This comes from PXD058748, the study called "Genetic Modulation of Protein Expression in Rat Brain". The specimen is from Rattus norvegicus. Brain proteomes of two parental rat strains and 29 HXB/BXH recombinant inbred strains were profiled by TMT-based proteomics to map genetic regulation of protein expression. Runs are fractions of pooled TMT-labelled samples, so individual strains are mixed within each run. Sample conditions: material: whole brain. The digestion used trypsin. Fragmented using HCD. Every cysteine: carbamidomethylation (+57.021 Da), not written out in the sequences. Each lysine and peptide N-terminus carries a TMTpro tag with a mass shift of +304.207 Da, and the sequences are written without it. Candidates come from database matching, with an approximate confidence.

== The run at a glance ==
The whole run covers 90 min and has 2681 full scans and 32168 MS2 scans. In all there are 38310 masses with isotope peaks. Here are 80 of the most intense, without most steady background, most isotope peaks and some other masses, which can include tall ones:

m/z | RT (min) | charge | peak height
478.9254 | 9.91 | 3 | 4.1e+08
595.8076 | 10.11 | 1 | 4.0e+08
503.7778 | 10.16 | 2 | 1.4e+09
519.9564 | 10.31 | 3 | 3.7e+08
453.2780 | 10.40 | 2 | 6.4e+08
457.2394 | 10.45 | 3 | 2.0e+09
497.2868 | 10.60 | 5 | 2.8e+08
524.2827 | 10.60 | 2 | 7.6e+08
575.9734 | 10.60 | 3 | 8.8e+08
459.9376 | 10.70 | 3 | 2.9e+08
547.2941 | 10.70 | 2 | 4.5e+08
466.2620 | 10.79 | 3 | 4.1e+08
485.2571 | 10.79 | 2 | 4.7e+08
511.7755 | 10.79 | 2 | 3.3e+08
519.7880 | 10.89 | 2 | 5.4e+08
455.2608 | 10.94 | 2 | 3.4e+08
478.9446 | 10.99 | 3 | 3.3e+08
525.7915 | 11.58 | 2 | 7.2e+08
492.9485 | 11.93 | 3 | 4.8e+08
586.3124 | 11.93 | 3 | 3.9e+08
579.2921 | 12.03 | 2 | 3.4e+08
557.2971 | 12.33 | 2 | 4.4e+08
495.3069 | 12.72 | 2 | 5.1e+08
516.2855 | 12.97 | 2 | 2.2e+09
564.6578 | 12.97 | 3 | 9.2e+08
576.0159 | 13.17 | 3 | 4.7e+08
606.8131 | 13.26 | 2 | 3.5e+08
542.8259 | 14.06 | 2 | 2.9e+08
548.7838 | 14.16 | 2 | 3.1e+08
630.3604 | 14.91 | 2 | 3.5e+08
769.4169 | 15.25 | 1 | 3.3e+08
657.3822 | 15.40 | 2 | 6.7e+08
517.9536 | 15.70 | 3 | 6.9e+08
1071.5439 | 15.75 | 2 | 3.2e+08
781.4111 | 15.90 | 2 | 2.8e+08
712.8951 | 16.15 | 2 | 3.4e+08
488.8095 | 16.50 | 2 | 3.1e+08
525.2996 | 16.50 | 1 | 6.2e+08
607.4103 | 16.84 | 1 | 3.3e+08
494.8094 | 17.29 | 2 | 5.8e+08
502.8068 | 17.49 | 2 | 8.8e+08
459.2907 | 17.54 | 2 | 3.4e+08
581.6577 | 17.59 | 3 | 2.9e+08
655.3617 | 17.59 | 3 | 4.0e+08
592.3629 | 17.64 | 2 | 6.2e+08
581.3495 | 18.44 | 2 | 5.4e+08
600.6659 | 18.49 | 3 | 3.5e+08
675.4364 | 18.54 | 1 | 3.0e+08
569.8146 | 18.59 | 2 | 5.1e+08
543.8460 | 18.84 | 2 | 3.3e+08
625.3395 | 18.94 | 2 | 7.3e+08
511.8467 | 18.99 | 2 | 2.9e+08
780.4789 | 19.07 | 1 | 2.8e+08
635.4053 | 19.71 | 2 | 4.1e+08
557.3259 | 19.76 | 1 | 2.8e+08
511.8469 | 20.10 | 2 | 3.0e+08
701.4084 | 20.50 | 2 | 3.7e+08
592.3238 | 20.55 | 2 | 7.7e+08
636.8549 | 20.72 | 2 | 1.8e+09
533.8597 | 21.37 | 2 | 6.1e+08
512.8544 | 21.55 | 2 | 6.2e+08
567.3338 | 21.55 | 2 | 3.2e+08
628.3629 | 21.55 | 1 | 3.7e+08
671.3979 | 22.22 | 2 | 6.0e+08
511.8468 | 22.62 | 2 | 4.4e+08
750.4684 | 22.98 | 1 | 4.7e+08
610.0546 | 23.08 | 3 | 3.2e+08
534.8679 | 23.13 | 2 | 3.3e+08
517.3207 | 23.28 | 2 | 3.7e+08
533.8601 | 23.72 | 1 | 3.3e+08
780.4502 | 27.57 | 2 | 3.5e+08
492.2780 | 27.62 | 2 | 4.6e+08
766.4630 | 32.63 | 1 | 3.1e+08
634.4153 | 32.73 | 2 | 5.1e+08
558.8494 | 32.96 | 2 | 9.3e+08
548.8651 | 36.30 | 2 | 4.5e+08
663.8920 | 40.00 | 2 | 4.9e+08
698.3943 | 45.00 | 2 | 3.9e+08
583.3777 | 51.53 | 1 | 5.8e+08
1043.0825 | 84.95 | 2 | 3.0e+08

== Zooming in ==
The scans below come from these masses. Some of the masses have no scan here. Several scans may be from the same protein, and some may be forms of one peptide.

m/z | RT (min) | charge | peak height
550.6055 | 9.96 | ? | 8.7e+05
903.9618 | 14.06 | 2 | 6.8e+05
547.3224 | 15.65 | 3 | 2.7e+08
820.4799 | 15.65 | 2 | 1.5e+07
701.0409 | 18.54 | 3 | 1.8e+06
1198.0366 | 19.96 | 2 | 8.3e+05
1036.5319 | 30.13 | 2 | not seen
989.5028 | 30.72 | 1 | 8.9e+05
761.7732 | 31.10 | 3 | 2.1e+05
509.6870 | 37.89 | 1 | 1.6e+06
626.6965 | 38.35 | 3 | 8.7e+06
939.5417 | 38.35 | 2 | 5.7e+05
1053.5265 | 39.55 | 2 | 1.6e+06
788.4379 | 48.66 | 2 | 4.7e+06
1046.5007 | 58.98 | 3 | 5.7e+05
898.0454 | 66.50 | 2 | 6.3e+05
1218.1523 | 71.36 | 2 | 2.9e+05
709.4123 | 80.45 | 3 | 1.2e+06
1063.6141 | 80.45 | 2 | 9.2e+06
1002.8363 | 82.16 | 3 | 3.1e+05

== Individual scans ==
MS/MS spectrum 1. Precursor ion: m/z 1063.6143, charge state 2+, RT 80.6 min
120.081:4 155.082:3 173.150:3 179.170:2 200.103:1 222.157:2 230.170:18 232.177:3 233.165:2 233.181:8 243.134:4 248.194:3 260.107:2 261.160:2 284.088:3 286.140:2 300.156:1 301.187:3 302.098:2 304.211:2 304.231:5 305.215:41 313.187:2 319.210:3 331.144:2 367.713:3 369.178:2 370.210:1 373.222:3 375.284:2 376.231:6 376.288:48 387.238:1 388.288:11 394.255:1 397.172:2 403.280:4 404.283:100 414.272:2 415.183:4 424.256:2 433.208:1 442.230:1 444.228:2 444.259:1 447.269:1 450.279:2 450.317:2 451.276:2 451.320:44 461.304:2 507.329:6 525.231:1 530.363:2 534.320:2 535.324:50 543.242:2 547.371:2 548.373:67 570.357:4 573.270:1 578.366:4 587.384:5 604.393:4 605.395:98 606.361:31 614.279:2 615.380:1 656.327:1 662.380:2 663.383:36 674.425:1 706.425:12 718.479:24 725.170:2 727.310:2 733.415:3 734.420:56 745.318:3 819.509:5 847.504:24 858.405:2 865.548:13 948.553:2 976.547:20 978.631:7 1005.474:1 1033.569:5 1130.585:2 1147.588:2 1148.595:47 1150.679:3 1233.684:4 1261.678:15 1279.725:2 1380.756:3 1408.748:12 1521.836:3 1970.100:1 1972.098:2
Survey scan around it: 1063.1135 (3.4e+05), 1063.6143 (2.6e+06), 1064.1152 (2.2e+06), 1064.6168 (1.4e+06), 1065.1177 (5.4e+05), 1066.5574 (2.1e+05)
Best match: VMAGALEGDLFIGPK (0.65) or VMAGALEGDIFIGPK (0.35)
These differ only by I and L, which have the same mass.
Protein: Beta-centractin (Actr1b, B2RYJ7)
Ion assignments (top candidate):
120.08  imm F
155.08  internal GP
200.10  internal AGA
233.17  internal LF-CO
243.13  internal LE
260.11  internal MAG
261.16  internal LF
284.09  internal EGD-H2O
286.14  internal GDL
300.16  internal LEG
302.10  internal EGD
305.22  tag ion
313.19  internal AGAL
331.14  internal MAGA
376.29  a1
404.28  b1
415.18  internal LEGD
433.21  internal GDLF
451.32  y1
507.33  a2
530.36  y2-H2O
535.32  b2
548.37  y2
578.37  a3
587.38  y3-H2O
605.40  y3
606.36  b3
663.38  b4
706.43  a5
718.48  y4
734.42  b5
819.51  a6
847.50  b6
865.55  y5
948.55  a7
976.55  b7
978.63  y6
1033.57  b8
1130.59  b9-H2O
1148.60  b9
1150.68  y8
1233.68  a10
1261.68  b10
1279.73  y9
1380.76  a11
1408.75  b11
1521.84  b12

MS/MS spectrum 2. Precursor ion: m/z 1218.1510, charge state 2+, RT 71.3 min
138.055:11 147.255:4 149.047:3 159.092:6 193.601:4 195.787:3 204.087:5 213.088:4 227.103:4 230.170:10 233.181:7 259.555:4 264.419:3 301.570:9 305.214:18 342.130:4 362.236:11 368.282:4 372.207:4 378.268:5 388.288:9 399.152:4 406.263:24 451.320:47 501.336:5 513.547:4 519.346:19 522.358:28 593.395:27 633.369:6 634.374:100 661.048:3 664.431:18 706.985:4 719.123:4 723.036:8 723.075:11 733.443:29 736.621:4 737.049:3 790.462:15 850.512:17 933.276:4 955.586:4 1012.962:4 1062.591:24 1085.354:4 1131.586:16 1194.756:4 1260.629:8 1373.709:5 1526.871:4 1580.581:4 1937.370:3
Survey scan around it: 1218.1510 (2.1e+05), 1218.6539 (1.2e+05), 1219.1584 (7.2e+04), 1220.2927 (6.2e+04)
Best match: TLDVGPEDELPDWAAAK (0.99)
Protein: Phosphorylase b kinase gamma catalytic chain, liver/testis isoform (Phkg2, P31325)
Ion assignments:
159.09  imm W
213.09  internal PD
227.10  internal PE
305.21  tag ion
342.13  internal PED
378.27  a1
399.15  internal GPED
406.26  b1
451.32  y1
501.34  b2-H2O
519.35  b2
522.36  y2
593.40  y3
634.37  b3
664.43  y4
733.44  b4
790.46  b5
850.51  y5
1062.59  y7
1131.59  b8
1260.63  b9
1373.71  b10

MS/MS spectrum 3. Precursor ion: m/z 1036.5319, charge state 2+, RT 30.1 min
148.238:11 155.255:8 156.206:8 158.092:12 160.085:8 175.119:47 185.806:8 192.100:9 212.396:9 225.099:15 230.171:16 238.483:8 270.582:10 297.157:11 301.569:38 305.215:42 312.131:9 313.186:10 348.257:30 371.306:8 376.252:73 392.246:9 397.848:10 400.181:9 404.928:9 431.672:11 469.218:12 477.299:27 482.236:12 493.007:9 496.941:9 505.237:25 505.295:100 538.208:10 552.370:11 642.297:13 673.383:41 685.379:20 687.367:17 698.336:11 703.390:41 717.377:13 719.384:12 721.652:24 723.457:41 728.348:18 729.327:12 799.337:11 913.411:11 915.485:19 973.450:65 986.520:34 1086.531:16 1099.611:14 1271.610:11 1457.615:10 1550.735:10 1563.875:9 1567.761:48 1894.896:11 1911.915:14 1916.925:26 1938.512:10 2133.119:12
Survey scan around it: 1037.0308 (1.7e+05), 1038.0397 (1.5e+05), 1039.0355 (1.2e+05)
Best match: AEPAQNALPFSHSAGDR (0.99)
Protein: Homer protein homolog 1 (Homer1, Q9Z214)
Ion assignments:
158.09  y1-NH3
175.12  y1
225.10  internal SH
297.16  internal PAQ
305.22  tag ion
312.13  internal SHS
348.26  a1
376.25  b1
469.22  internal PFSH
477.30  a2
482.24  internal PAQNA
505.24  y5
505.30  b2
642.30  y6
673.38  b4
729.33  y7
915.49  b6
973.45  y9
986.52  b7
1086.53  y10
1099.61  b8
1271.61  y12
1550.74  y15-NH3
1567.76  y15

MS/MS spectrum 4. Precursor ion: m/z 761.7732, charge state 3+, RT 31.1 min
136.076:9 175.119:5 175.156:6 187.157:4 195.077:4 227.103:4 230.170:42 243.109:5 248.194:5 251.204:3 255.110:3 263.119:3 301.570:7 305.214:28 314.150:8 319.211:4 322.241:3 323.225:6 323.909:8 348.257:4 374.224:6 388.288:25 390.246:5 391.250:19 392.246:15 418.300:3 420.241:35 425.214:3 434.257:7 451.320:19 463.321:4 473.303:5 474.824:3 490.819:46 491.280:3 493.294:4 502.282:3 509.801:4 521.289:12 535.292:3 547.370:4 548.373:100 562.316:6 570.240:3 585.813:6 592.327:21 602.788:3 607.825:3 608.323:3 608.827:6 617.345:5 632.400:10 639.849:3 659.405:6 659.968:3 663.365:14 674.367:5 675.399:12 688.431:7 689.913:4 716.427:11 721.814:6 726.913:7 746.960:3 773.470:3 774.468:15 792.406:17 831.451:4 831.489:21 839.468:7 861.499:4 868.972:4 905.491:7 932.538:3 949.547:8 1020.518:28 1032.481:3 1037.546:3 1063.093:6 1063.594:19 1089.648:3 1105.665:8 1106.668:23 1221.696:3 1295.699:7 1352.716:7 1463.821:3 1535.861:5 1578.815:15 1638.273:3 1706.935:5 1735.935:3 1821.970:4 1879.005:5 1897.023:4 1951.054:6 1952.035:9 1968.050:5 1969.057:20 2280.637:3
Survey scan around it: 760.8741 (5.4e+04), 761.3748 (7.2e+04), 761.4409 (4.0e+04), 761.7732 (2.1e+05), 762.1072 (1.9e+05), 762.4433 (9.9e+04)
Best match: DTAAELDKGPEPK (0.99)
Protein: Microtubule-associated protein 1A (Map1a, P34926)
Ion assignments:
305.21  tag ion
392.25  a1
420.24  b1
451.32  y1
493.29  a2
521.29  b2
548.37  y2
592.33  b3
632.40  y6 2+
659.41  y3-H2O
663.37  b4
689.91  y7 2+
716.43  internal KGPE
726.91  b8 2+
774.47  y4
792.41  b5
831.49  y5
905.49  b6
932.54  y12 2+
1020.52  b7
1735.94  b11

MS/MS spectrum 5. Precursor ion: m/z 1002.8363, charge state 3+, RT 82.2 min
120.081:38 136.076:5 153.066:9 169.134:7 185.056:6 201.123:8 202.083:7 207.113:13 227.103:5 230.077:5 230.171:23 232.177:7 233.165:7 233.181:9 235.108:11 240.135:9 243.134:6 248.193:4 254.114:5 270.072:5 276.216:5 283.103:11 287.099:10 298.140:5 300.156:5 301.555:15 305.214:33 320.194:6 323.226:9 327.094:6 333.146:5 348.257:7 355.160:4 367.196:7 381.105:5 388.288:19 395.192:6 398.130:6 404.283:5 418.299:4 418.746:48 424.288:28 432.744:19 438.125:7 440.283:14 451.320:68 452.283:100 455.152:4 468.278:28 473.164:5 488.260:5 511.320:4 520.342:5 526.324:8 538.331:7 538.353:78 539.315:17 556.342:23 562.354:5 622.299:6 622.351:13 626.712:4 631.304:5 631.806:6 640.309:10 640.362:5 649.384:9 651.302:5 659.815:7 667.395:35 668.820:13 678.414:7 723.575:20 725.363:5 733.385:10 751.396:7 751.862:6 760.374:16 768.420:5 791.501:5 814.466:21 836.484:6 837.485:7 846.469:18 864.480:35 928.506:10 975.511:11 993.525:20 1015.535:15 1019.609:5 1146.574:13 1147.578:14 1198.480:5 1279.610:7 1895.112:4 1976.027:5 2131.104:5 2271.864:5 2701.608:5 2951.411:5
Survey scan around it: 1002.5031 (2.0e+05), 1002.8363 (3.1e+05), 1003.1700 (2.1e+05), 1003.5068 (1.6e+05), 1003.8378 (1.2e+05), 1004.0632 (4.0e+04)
Best match: FSM[Oxidation]ELEGNDGLSFIMSNFESK (0.90)
Protein: Rho GTPase-activating protein 35 (Arhgap35, P81128)
Ion assignments:
120.08  imm F
287.10  internal GND
300.16  internal LEG
305.21  tag ion
424.29  a1
451.32  y1
452.28  b1
511.32  a2
520.34  y2-H2O
538.35  y2
539.32  b2
622.35  b3-CH4SO
649.38  y3-H2O
667.40  y3
751.40  b4-CH4SO
814.47  y4
864.48  b5-CH4SO
928.51  y5
993.53  b6-CH4SO
1015.54  y6
1146.57  y7
1147.58  y7 13C
1279.61  b9-CH4SO

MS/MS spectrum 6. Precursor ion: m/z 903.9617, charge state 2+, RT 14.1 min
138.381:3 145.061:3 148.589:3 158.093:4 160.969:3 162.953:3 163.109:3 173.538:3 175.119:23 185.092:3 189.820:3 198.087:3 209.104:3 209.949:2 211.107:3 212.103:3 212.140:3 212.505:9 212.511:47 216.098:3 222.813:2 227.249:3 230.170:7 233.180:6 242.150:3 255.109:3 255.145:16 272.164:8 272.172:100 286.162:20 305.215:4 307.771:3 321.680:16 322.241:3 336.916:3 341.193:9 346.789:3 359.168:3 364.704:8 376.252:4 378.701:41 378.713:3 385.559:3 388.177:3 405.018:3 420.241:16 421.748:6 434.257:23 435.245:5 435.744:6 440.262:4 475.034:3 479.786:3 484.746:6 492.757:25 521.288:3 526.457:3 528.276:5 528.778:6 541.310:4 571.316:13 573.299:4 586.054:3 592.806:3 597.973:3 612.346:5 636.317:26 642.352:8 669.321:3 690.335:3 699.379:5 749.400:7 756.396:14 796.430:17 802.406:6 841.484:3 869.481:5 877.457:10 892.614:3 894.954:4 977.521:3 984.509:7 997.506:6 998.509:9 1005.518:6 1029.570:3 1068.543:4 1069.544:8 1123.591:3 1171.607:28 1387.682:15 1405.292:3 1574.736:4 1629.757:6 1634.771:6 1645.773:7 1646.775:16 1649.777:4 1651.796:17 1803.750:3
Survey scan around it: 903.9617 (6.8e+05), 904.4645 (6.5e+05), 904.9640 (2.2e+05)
Best match: DTDLQQTQATEPR (0.99)
Protein: Microtubule-associated protein 1A (Map1a, P34926)
Ion assignments:
158.09  y1-NH3
175.12  y1
255.15  y2-NH3
272.17  y2
305.22  tag ion
420.24  b1
521.29  b2
573.30  y5
636.32  b3
749.40  b4
802.41  y7
877.46  b5
894.95  parent-H2O 2+
977.52  a6
1005.52  b6
1171.61  y10
1387.68  y12

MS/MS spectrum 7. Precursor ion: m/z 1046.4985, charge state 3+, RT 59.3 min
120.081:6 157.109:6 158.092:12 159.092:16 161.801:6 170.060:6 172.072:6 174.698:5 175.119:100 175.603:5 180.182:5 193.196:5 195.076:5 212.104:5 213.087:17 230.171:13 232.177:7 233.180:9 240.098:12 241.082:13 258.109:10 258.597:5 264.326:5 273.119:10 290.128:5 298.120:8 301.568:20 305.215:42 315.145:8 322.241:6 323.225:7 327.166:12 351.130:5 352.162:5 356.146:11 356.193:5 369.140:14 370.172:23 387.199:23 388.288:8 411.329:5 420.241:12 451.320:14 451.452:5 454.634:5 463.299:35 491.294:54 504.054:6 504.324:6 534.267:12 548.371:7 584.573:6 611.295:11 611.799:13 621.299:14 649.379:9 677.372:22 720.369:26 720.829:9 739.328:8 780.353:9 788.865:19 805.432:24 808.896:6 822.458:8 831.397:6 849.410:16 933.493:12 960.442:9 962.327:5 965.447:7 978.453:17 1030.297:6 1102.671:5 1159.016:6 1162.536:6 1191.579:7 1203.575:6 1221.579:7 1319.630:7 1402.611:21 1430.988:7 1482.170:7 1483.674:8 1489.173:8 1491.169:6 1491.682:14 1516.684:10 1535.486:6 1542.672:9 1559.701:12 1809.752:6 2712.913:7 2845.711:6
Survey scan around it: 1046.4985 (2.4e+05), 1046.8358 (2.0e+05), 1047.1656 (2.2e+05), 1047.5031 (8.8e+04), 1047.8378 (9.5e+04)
Best match: WWQQEEQLEPEESREEVSFPDR (0.99)
Protein: Secretogranin-1 (Chgb, O35314)
Ion assignments:
120.08  imm F
157.11  y1-H2O
158.09  y1-NH3
159.09  imm W
175.12  y1
213.09  internal PD
240.10  internal QE-H2O
258.11  internal QE
273.12  y2-NH3
305.22  tag ion
315.15  internal WQ
356.15  internal EPE
370.17  y3-NH3
387.20  y3
463.30  a1
491.29  b1
534.27  y4
611.30  y10 2+
611.80  y10 2+ 13C
621.30  y5
649.38  a2
677.37  b2
720.37  y6
780.35  y13-NH3 2+
788.87  y13 2+
805.43  b3
831.40  y7-H2O
849.41  y7
933.49  b4
960.44  y8-H2O
965.45  y16-NH3 2+
978.45  y8
1191.58  b6
1203.58  y10-H2O
1221.58  y10
1319.63  b7
1559.70  y13-NH3

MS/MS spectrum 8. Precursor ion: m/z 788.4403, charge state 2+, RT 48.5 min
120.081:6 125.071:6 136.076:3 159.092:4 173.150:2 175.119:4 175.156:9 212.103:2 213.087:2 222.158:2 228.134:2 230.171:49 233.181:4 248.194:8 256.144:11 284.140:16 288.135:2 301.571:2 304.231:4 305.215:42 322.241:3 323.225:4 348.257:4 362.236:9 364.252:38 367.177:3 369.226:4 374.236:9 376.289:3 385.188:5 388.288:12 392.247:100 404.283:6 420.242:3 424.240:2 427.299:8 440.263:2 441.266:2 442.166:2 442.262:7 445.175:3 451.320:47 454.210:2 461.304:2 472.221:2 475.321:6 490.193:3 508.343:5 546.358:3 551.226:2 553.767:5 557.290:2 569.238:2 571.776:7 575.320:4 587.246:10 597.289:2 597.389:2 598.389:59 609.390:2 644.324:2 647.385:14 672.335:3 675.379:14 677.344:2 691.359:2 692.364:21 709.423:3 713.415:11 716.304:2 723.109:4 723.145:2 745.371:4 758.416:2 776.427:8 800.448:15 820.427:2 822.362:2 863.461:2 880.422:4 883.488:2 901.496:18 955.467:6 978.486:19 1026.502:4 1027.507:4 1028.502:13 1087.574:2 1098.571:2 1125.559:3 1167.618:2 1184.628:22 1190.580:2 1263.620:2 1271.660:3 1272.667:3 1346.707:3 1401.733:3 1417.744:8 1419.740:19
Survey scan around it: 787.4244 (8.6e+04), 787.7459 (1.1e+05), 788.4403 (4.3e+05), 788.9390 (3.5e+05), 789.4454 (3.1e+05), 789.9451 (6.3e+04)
Best match: SPWTSDFK (0.99)
Protein: Microtubule-associated protein 1A (Map1a, P34926)
Ion assignments:
120.08  imm F
159.09  imm W
256.14  internal PW-CO
284.14  internal PW
288.14  internal WT
305.22  tag ion
364.25  a1
367.18  internal PWT-H2O
385.19  internal PWT
392.25  b1
451.32  y1
461.30  a2
472.22  internal PWTS
490.19  internal WTSD
587.25  internal PWTSD
598.39  y2
647.39  a3
675.38  b3
713.42  y3
758.42  b4-H2O
776.43  b4
800.45  y4
863.46  b5
883.49  y5-H2O
901.50  y5
978.49  b6
1087.57  y6
1125.56  b7
1184.63  y7

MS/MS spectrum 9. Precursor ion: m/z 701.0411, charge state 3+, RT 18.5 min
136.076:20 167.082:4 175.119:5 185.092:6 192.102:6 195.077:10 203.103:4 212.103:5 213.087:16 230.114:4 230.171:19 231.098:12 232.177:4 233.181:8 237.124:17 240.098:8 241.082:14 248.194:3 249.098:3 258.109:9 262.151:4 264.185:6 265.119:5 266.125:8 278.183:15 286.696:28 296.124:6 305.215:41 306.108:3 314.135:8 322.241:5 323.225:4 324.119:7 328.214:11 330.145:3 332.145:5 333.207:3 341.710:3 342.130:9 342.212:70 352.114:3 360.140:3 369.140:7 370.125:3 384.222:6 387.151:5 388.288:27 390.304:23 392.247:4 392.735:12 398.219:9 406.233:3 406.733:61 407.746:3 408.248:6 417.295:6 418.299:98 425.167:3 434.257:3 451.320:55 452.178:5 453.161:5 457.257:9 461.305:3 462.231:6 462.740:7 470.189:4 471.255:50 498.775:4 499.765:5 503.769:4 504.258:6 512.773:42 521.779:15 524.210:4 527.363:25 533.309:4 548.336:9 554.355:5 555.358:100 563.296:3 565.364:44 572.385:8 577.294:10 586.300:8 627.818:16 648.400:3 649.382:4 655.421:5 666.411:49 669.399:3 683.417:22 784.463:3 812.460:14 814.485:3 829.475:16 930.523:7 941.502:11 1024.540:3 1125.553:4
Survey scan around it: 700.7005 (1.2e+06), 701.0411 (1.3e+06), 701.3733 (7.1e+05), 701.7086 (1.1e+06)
Best match: LHQEETETYTNK (0.99)
Protein: Microtubule crosslinking factor 1 (Mtcl1, A0A8I6AVZ7)
Ion assignments:
136.08  imm Y
203.10  internal ET-CO
213.09  internal ET-H2O
230.11  internal QE-CO
231.10  internal ET
237.12  internal TY-CO
240.10  internal QE-H2O
258.11  internal QE
265.12  internal TY
266.13  internal HQ
278.18  b2 2+
305.22  tag ion
314.14  internal TET-H2O
332.15  internal TET
333.21  b3-H2O 2+
342.13  internal EET-H2O
342.21  b3 2+
360.14  internal EET
369.14  internal QEE-H2O
387.15  internal QEE
390.30  a1
398.22  b4-NH3 2+
406.23  y4-H2O 2+
406.73  b4 2+
418.30  b1
451.32  y1
462.74  b5-NH3 2+
471.26  b5 2+
512.77  b6-H2O 2+
521.78  b6 2+
524.21  internal HQEE
527.36  a2
548.34  y2-NH3
555.36  b2
565.36  y2
577.29  b7-H2O 2+
586.30  b7 2+
627.82  b8-H2O 2+
648.40  y3-H2O
649.38  y3-NH3
655.42  a3
666.41  y3
683.42  b3
784.46  a4
812.46  b4
829.48  y4
930.52  y5
941.50  b5
1024.54  b6-H2O

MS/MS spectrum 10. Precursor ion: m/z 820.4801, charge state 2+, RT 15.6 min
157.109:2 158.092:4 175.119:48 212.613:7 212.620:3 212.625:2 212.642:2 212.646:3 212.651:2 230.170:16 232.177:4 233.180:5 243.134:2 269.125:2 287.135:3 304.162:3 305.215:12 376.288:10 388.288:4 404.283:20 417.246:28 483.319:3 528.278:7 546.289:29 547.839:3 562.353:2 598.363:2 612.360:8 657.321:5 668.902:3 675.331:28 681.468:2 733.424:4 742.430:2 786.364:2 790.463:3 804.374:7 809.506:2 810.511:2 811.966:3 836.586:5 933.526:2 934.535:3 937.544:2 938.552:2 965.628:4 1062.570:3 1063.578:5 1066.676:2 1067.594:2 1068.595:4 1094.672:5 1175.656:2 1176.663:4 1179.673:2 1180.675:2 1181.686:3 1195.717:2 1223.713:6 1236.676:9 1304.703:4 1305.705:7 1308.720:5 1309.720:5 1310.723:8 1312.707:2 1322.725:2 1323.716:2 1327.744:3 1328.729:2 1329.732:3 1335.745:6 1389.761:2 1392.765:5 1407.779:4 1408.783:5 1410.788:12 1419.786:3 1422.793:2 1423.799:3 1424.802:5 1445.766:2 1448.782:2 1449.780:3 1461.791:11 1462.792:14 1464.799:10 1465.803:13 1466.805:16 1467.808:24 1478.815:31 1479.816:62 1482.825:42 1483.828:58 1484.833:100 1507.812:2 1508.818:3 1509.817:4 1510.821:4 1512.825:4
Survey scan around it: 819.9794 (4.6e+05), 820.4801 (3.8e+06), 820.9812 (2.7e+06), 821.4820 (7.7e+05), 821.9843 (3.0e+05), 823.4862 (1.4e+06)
Best match: VKEEEIER (0.99)
Protein: Homer protein homolog 1 (Homer1, Q9Z214)
Ion assignments:
157.11  y1-H2O
158.09  y1-NH3
175.12  y1
287.14  y2-NH3
304.16  y2
305.22  tag ion
376.29  a1
404.28  b1
417.25  y3
528.28  y4-H2O
546.29  y4
547.84  b4 2+
612.36  b5 2+
657.32  y5-H2O
668.90  b6 2+
675.33  y5
733.42  b7 2+
786.36  y6-H2O
804.37  y6
811.97  parent-NH3 2+
836.59  b2
965.63  b3
1066.68  a4
1094.67  b4
1195.72  a5
1223.71  b5
1236.68  y7

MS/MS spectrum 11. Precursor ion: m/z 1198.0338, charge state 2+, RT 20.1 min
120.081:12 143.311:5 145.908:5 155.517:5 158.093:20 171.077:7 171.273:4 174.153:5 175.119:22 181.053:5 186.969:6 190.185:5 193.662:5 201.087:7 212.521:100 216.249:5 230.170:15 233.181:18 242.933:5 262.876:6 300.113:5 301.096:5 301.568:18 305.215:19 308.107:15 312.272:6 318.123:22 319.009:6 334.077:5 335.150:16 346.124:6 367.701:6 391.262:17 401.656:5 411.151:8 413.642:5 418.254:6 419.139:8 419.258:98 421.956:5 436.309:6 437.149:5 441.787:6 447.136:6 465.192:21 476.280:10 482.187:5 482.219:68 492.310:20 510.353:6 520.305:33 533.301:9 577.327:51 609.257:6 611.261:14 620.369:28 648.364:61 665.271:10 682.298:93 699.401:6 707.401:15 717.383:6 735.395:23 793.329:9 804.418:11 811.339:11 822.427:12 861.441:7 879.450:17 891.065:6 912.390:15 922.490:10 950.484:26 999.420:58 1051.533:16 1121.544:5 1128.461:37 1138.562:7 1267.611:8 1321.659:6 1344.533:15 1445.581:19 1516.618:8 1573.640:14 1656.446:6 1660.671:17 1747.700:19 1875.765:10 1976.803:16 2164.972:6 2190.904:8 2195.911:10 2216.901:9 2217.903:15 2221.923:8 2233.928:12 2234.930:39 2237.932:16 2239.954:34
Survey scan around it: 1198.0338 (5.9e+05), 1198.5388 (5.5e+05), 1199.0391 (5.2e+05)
Best match: NTGASSGATSEESTEAEFCR (0.99)
Protein: Stromal interaction molecule 1 (Stim1, P84903)
Ion assignments:
120.08  imm F
158.09  y1-NH3
175.12  y1
201.09  internal EA
305.22  tag ion
308.11  internal FC
318.12  y2-NH3
335.15  y2
346.12  internal SEE
391.26  a1
419.14  internal EFC-H2O
419.26  b1
437.15  internal EFC
465.19  y3-NH3
482.22  y3
492.31  a2
520.31  b2
577.33  b3
611.26  y4
620.37  a4
648.36  b4
665.27  y5-NH3
682.30  y5
707.40  a5
717.38  b5-H2O
735.40  b5
793.33  y6-H2O
804.42  b6-H2O
811.34  y6
822.43  b6
861.44  b7-H2O
879.45  b7
912.39  y7
922.49  a8
950.48  b8
999.42  y8
1051.53  b9
1121.54  b10-NH3
1128.46  y9
1138.56  b10
1267.61  b11
1344.53  y11
1445.58  y12
1516.62  y13
1573.64  y14
1660.67  y15
1747.70  y16
1875.77  y18
1976.80  y19

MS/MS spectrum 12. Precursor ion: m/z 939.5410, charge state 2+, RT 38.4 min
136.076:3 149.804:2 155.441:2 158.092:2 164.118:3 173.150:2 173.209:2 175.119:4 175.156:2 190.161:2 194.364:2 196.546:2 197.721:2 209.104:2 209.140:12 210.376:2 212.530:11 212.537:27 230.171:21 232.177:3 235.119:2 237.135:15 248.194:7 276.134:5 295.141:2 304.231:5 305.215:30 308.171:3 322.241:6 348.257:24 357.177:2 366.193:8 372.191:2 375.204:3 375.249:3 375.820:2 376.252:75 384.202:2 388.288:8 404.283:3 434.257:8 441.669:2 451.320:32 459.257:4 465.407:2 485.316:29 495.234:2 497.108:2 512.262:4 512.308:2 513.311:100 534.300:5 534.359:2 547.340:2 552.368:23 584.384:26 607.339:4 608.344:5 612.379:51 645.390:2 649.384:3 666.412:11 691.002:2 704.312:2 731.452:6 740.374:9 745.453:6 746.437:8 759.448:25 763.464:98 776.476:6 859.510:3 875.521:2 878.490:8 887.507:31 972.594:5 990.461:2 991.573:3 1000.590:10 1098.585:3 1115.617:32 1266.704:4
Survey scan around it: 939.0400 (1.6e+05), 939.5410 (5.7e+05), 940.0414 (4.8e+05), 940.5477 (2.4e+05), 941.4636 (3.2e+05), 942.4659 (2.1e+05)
Best match: AHVFQIDPNTK (0.99)
Protein: Homer protein homolog 1 (Homer1, Q9Z214)
Ion assignments:
209.14  internal HV-CO
237.14  internal HV
276.13  internal FQ
305.22  tag ion
348.26  a1
357.18  internal QID
375.20  internal VFQ
376.25  b1
384.20  internal HVF
451.32  y1
485.32  a2
512.26  internal HVFQ
513.31  b2
534.36  y2-H2O
552.37  y2
584.38  a3
612.38  b3
649.38  y3-NH3
666.41  y3
731.45  a4
745.45  y4-H2O
746.44  y4-NH3
759.45  b4
763.46  y4
859.51  a5
878.49  y5
887.51  b5
972.59  a6
991.57  y6
1000.59  b6
1098.59  b7-NH3
1115.62  b7
1266.70  y8

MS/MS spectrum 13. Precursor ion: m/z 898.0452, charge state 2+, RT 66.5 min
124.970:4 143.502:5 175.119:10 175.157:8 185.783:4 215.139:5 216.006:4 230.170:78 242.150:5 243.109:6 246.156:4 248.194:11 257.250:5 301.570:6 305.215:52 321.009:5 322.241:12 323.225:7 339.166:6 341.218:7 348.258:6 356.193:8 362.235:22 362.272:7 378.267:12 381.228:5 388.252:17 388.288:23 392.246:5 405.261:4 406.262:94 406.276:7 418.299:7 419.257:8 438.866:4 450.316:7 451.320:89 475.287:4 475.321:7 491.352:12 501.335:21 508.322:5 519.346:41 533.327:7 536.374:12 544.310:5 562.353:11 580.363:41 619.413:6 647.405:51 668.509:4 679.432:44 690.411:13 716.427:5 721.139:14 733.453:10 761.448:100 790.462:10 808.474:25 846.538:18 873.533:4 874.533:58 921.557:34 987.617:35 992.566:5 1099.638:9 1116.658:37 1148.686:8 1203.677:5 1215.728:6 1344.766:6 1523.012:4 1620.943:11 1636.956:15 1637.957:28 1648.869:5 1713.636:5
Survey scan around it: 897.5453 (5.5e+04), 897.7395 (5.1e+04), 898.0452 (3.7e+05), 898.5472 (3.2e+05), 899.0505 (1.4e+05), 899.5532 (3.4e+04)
Best match: TLQNILEVEK (0.99)
Protein: Glycolipid transfer protein (GLTP, B0BNM9)
Ion assignments:
242.15  internal LQ
243.11  internal QN
305.22  tag ion
341.22  internal NIL
356.19  internal LQN
378.27  a1
406.26  b1
451.32  y1
491.35  a2
501.34  b2-H2O
519.35  b2
562.35  y2-H2O
580.36  y2
619.41  a3
647.41  b3
679.43  y3
733.45  a4
761.45  b4
790.46  y4-H2O
808.47  y4
846.54  a5
874.53  b5
921.56  y5
987.62  b6
1099.64  b7-NH3
1116.66  b7
1148.69  y7
1215.73  b8
1344.77  b9

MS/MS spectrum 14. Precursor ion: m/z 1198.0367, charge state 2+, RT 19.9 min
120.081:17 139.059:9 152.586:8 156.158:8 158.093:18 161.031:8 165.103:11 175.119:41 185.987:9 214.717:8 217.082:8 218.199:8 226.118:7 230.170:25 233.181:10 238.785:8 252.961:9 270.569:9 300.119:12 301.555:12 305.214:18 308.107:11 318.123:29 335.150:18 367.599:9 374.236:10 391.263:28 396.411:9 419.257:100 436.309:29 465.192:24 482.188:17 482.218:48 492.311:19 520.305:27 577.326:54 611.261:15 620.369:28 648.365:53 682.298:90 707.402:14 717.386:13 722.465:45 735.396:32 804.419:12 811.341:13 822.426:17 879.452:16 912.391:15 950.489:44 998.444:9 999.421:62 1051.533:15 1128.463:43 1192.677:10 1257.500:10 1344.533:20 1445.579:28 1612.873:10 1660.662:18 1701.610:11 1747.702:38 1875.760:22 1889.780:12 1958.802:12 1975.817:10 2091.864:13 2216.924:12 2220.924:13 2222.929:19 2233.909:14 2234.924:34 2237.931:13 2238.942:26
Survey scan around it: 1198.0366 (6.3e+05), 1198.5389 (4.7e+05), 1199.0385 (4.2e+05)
Same precursor as scan 11 and at about the same time. Shared peaks include that scan's y7, y8, y9, y11, y12, y15, y16 and y18.
Best match: NTGASSGATSEESTEAEFCR (0.99)
Protein: Stromal interaction molecule 1 (Stim1, P84903)
Ion assignments:
120.08  imm F
158.09  y1-NH3
175.12  y1
217.08  internal SE
305.21  tag ion
308.11  internal FC
318.12  y2-NH3
335.15  y2
391.26  a1
419.26  b1
465.19  y3-NH3
482.22  y3
492.31  a2
520.31  b2
577.33  b3
611.26  y4
620.37  a4
648.37  b4
682.30  y5
707.40  a5
717.39  b5-H2O
735.40  b5
804.42  b6-H2O
811.34  y6
822.43  b6
879.45  b7
912.39  y7
950.49  b8
999.42  y8
1051.53  b9
1128.46  y9
1257.50  y10
1344.53  y11
1445.58  y12
1660.66  y15
1747.70  y16
1875.76  y18
1958.80  y19-H2O

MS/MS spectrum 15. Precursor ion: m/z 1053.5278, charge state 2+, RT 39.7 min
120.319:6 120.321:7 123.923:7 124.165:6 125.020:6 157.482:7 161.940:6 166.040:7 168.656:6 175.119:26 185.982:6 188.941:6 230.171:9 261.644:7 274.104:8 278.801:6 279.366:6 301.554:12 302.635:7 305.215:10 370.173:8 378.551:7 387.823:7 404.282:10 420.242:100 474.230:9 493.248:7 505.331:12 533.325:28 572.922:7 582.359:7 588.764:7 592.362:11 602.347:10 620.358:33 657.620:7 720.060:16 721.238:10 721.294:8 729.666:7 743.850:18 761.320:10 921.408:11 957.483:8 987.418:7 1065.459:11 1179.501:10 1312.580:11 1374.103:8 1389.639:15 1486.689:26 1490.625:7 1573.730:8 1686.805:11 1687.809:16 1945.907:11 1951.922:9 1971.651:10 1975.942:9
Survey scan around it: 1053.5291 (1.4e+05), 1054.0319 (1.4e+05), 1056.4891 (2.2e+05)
Best match: DLSPPLNGSTVSCSPDR (0.99)
Protein: Microtubule-associated protein 1A (Map1a, P34926)
Ion assignments:
175.12  y1
305.22  tag ion
370.17  y3-NH3
420.24  b1
474.23  y4
505.33  a2
533.33  b2
592.36  a3
602.35  b3-H2O
620.36  b3
721.29  y6
743.85  y14 2+
921.41  y8
1065.46  y10
1179.50  y11
1389.64  y13
1486.69  y14
1573.73  y15
1686.81  y16
1687.81  y16 13C

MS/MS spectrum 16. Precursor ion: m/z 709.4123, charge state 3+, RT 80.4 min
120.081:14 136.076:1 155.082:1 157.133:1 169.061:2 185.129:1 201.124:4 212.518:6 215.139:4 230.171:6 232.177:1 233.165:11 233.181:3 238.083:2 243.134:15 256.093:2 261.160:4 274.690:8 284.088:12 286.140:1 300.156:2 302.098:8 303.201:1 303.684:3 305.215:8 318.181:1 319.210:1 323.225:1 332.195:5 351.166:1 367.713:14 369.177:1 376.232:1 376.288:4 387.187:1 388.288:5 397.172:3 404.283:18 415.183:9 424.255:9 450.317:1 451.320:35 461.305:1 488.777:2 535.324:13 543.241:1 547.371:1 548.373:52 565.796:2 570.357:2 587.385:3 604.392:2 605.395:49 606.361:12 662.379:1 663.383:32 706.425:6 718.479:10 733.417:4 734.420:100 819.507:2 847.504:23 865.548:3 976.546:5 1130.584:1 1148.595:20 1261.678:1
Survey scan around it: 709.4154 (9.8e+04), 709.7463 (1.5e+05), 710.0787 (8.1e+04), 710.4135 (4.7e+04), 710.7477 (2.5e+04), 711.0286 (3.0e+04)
Best match: VMAGALEGDLFIGPK (0.65) or VMAGALEGDIFIGPK (0.35)
These differ only by I and L, which have the same mass.
Protein: Beta-centractin (Actr1b, B2RYJ7)
Ion assignments (top candidate):
120.08  imm F
155.08  internal GP
157.13  internal AL-CO
185.13  internal AL
215.14  internal LE-CO
233.17  internal LF-CO
243.13  internal LE
261.16  internal LF
274.69  y2 2+
284.09  internal EGD-H2O
286.14  internal GDL
300.16  internal LEG
302.10  internal EGD
303.20  y3 2+
305.22  tag ion
318.18  internal FIG
376.29  a1
404.28  b1
415.18  internal LEGD
451.32  y1
535.32  b2
548.37  y2
587.39  y3-H2O
605.40  y3
606.36  b3
663.38  b4
706.43  a5
718.48  y4
734.42  b5
819.51  a6
847.50  b6
865.55  y5
976.55  b7
1130.58  b9-H2O
1148.60  b9
1261.68  b10

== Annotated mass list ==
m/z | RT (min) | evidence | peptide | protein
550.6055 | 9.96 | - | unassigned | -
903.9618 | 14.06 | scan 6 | DTDLQQTQATEPR | Map1a
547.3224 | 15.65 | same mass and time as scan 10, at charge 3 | VKEEEIER | Homer1
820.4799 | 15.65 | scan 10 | VKEEEIER | Homer1
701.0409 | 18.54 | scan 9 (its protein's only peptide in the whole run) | LHQEETETYTNK | Mtcl1 (rests on one peptide)
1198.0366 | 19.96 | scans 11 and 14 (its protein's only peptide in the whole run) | NTGASSGATSEESTEAEFCR | Stim1 (rests on one peptide)
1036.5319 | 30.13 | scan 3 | AEPAQNALPFSHSAGDR | Homer1
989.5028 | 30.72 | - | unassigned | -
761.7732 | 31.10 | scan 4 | DTAAELDKGPEPK | Map1a
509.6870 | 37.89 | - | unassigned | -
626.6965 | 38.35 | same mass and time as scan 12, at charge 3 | AHVFQIDPNTK | Homer1
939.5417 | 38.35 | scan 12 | AHVFQIDPNTK | Homer1
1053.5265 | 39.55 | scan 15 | DLSPPLNGSTVSCSPDR | Map1a
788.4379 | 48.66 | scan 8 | SPWTSDFK | Map1a
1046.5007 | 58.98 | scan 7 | WWQQEEQLEPEESREEVSFPDR | Chgb
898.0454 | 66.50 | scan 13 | TLQNILEVEK | GLTP
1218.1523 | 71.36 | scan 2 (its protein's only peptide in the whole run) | TLDVGPEDELPDWAAAK | Phkg2 (rests on one peptide)
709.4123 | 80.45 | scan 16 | VMAGALEGDLFIGPK (I or L uncertain) | Actr1b
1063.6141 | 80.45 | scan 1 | VMAGALEGDLFIGPK (I or L uncertain) | Actr1b
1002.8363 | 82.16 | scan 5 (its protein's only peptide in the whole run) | FSM[Oxidation]ELEGNDGLSFIMSNFESK | Arhgap35 (rests on one peptide)

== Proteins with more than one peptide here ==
- Scans 3, 10 and 12: 3 peptides of Homer protein homolog 1 (Homer1, Q9Z214). These scans cover residues 11-21, 164-180 and 274-281 of its 366 residues.
- Scans 4, 6, 8 and 15: 4 peptides of Microtubule-associated protein 1A (Map1a, P34926). These scans cover residues 1387-1399, 1426-1438, 1715-1722 and 2041-2057 of its 2774 residues.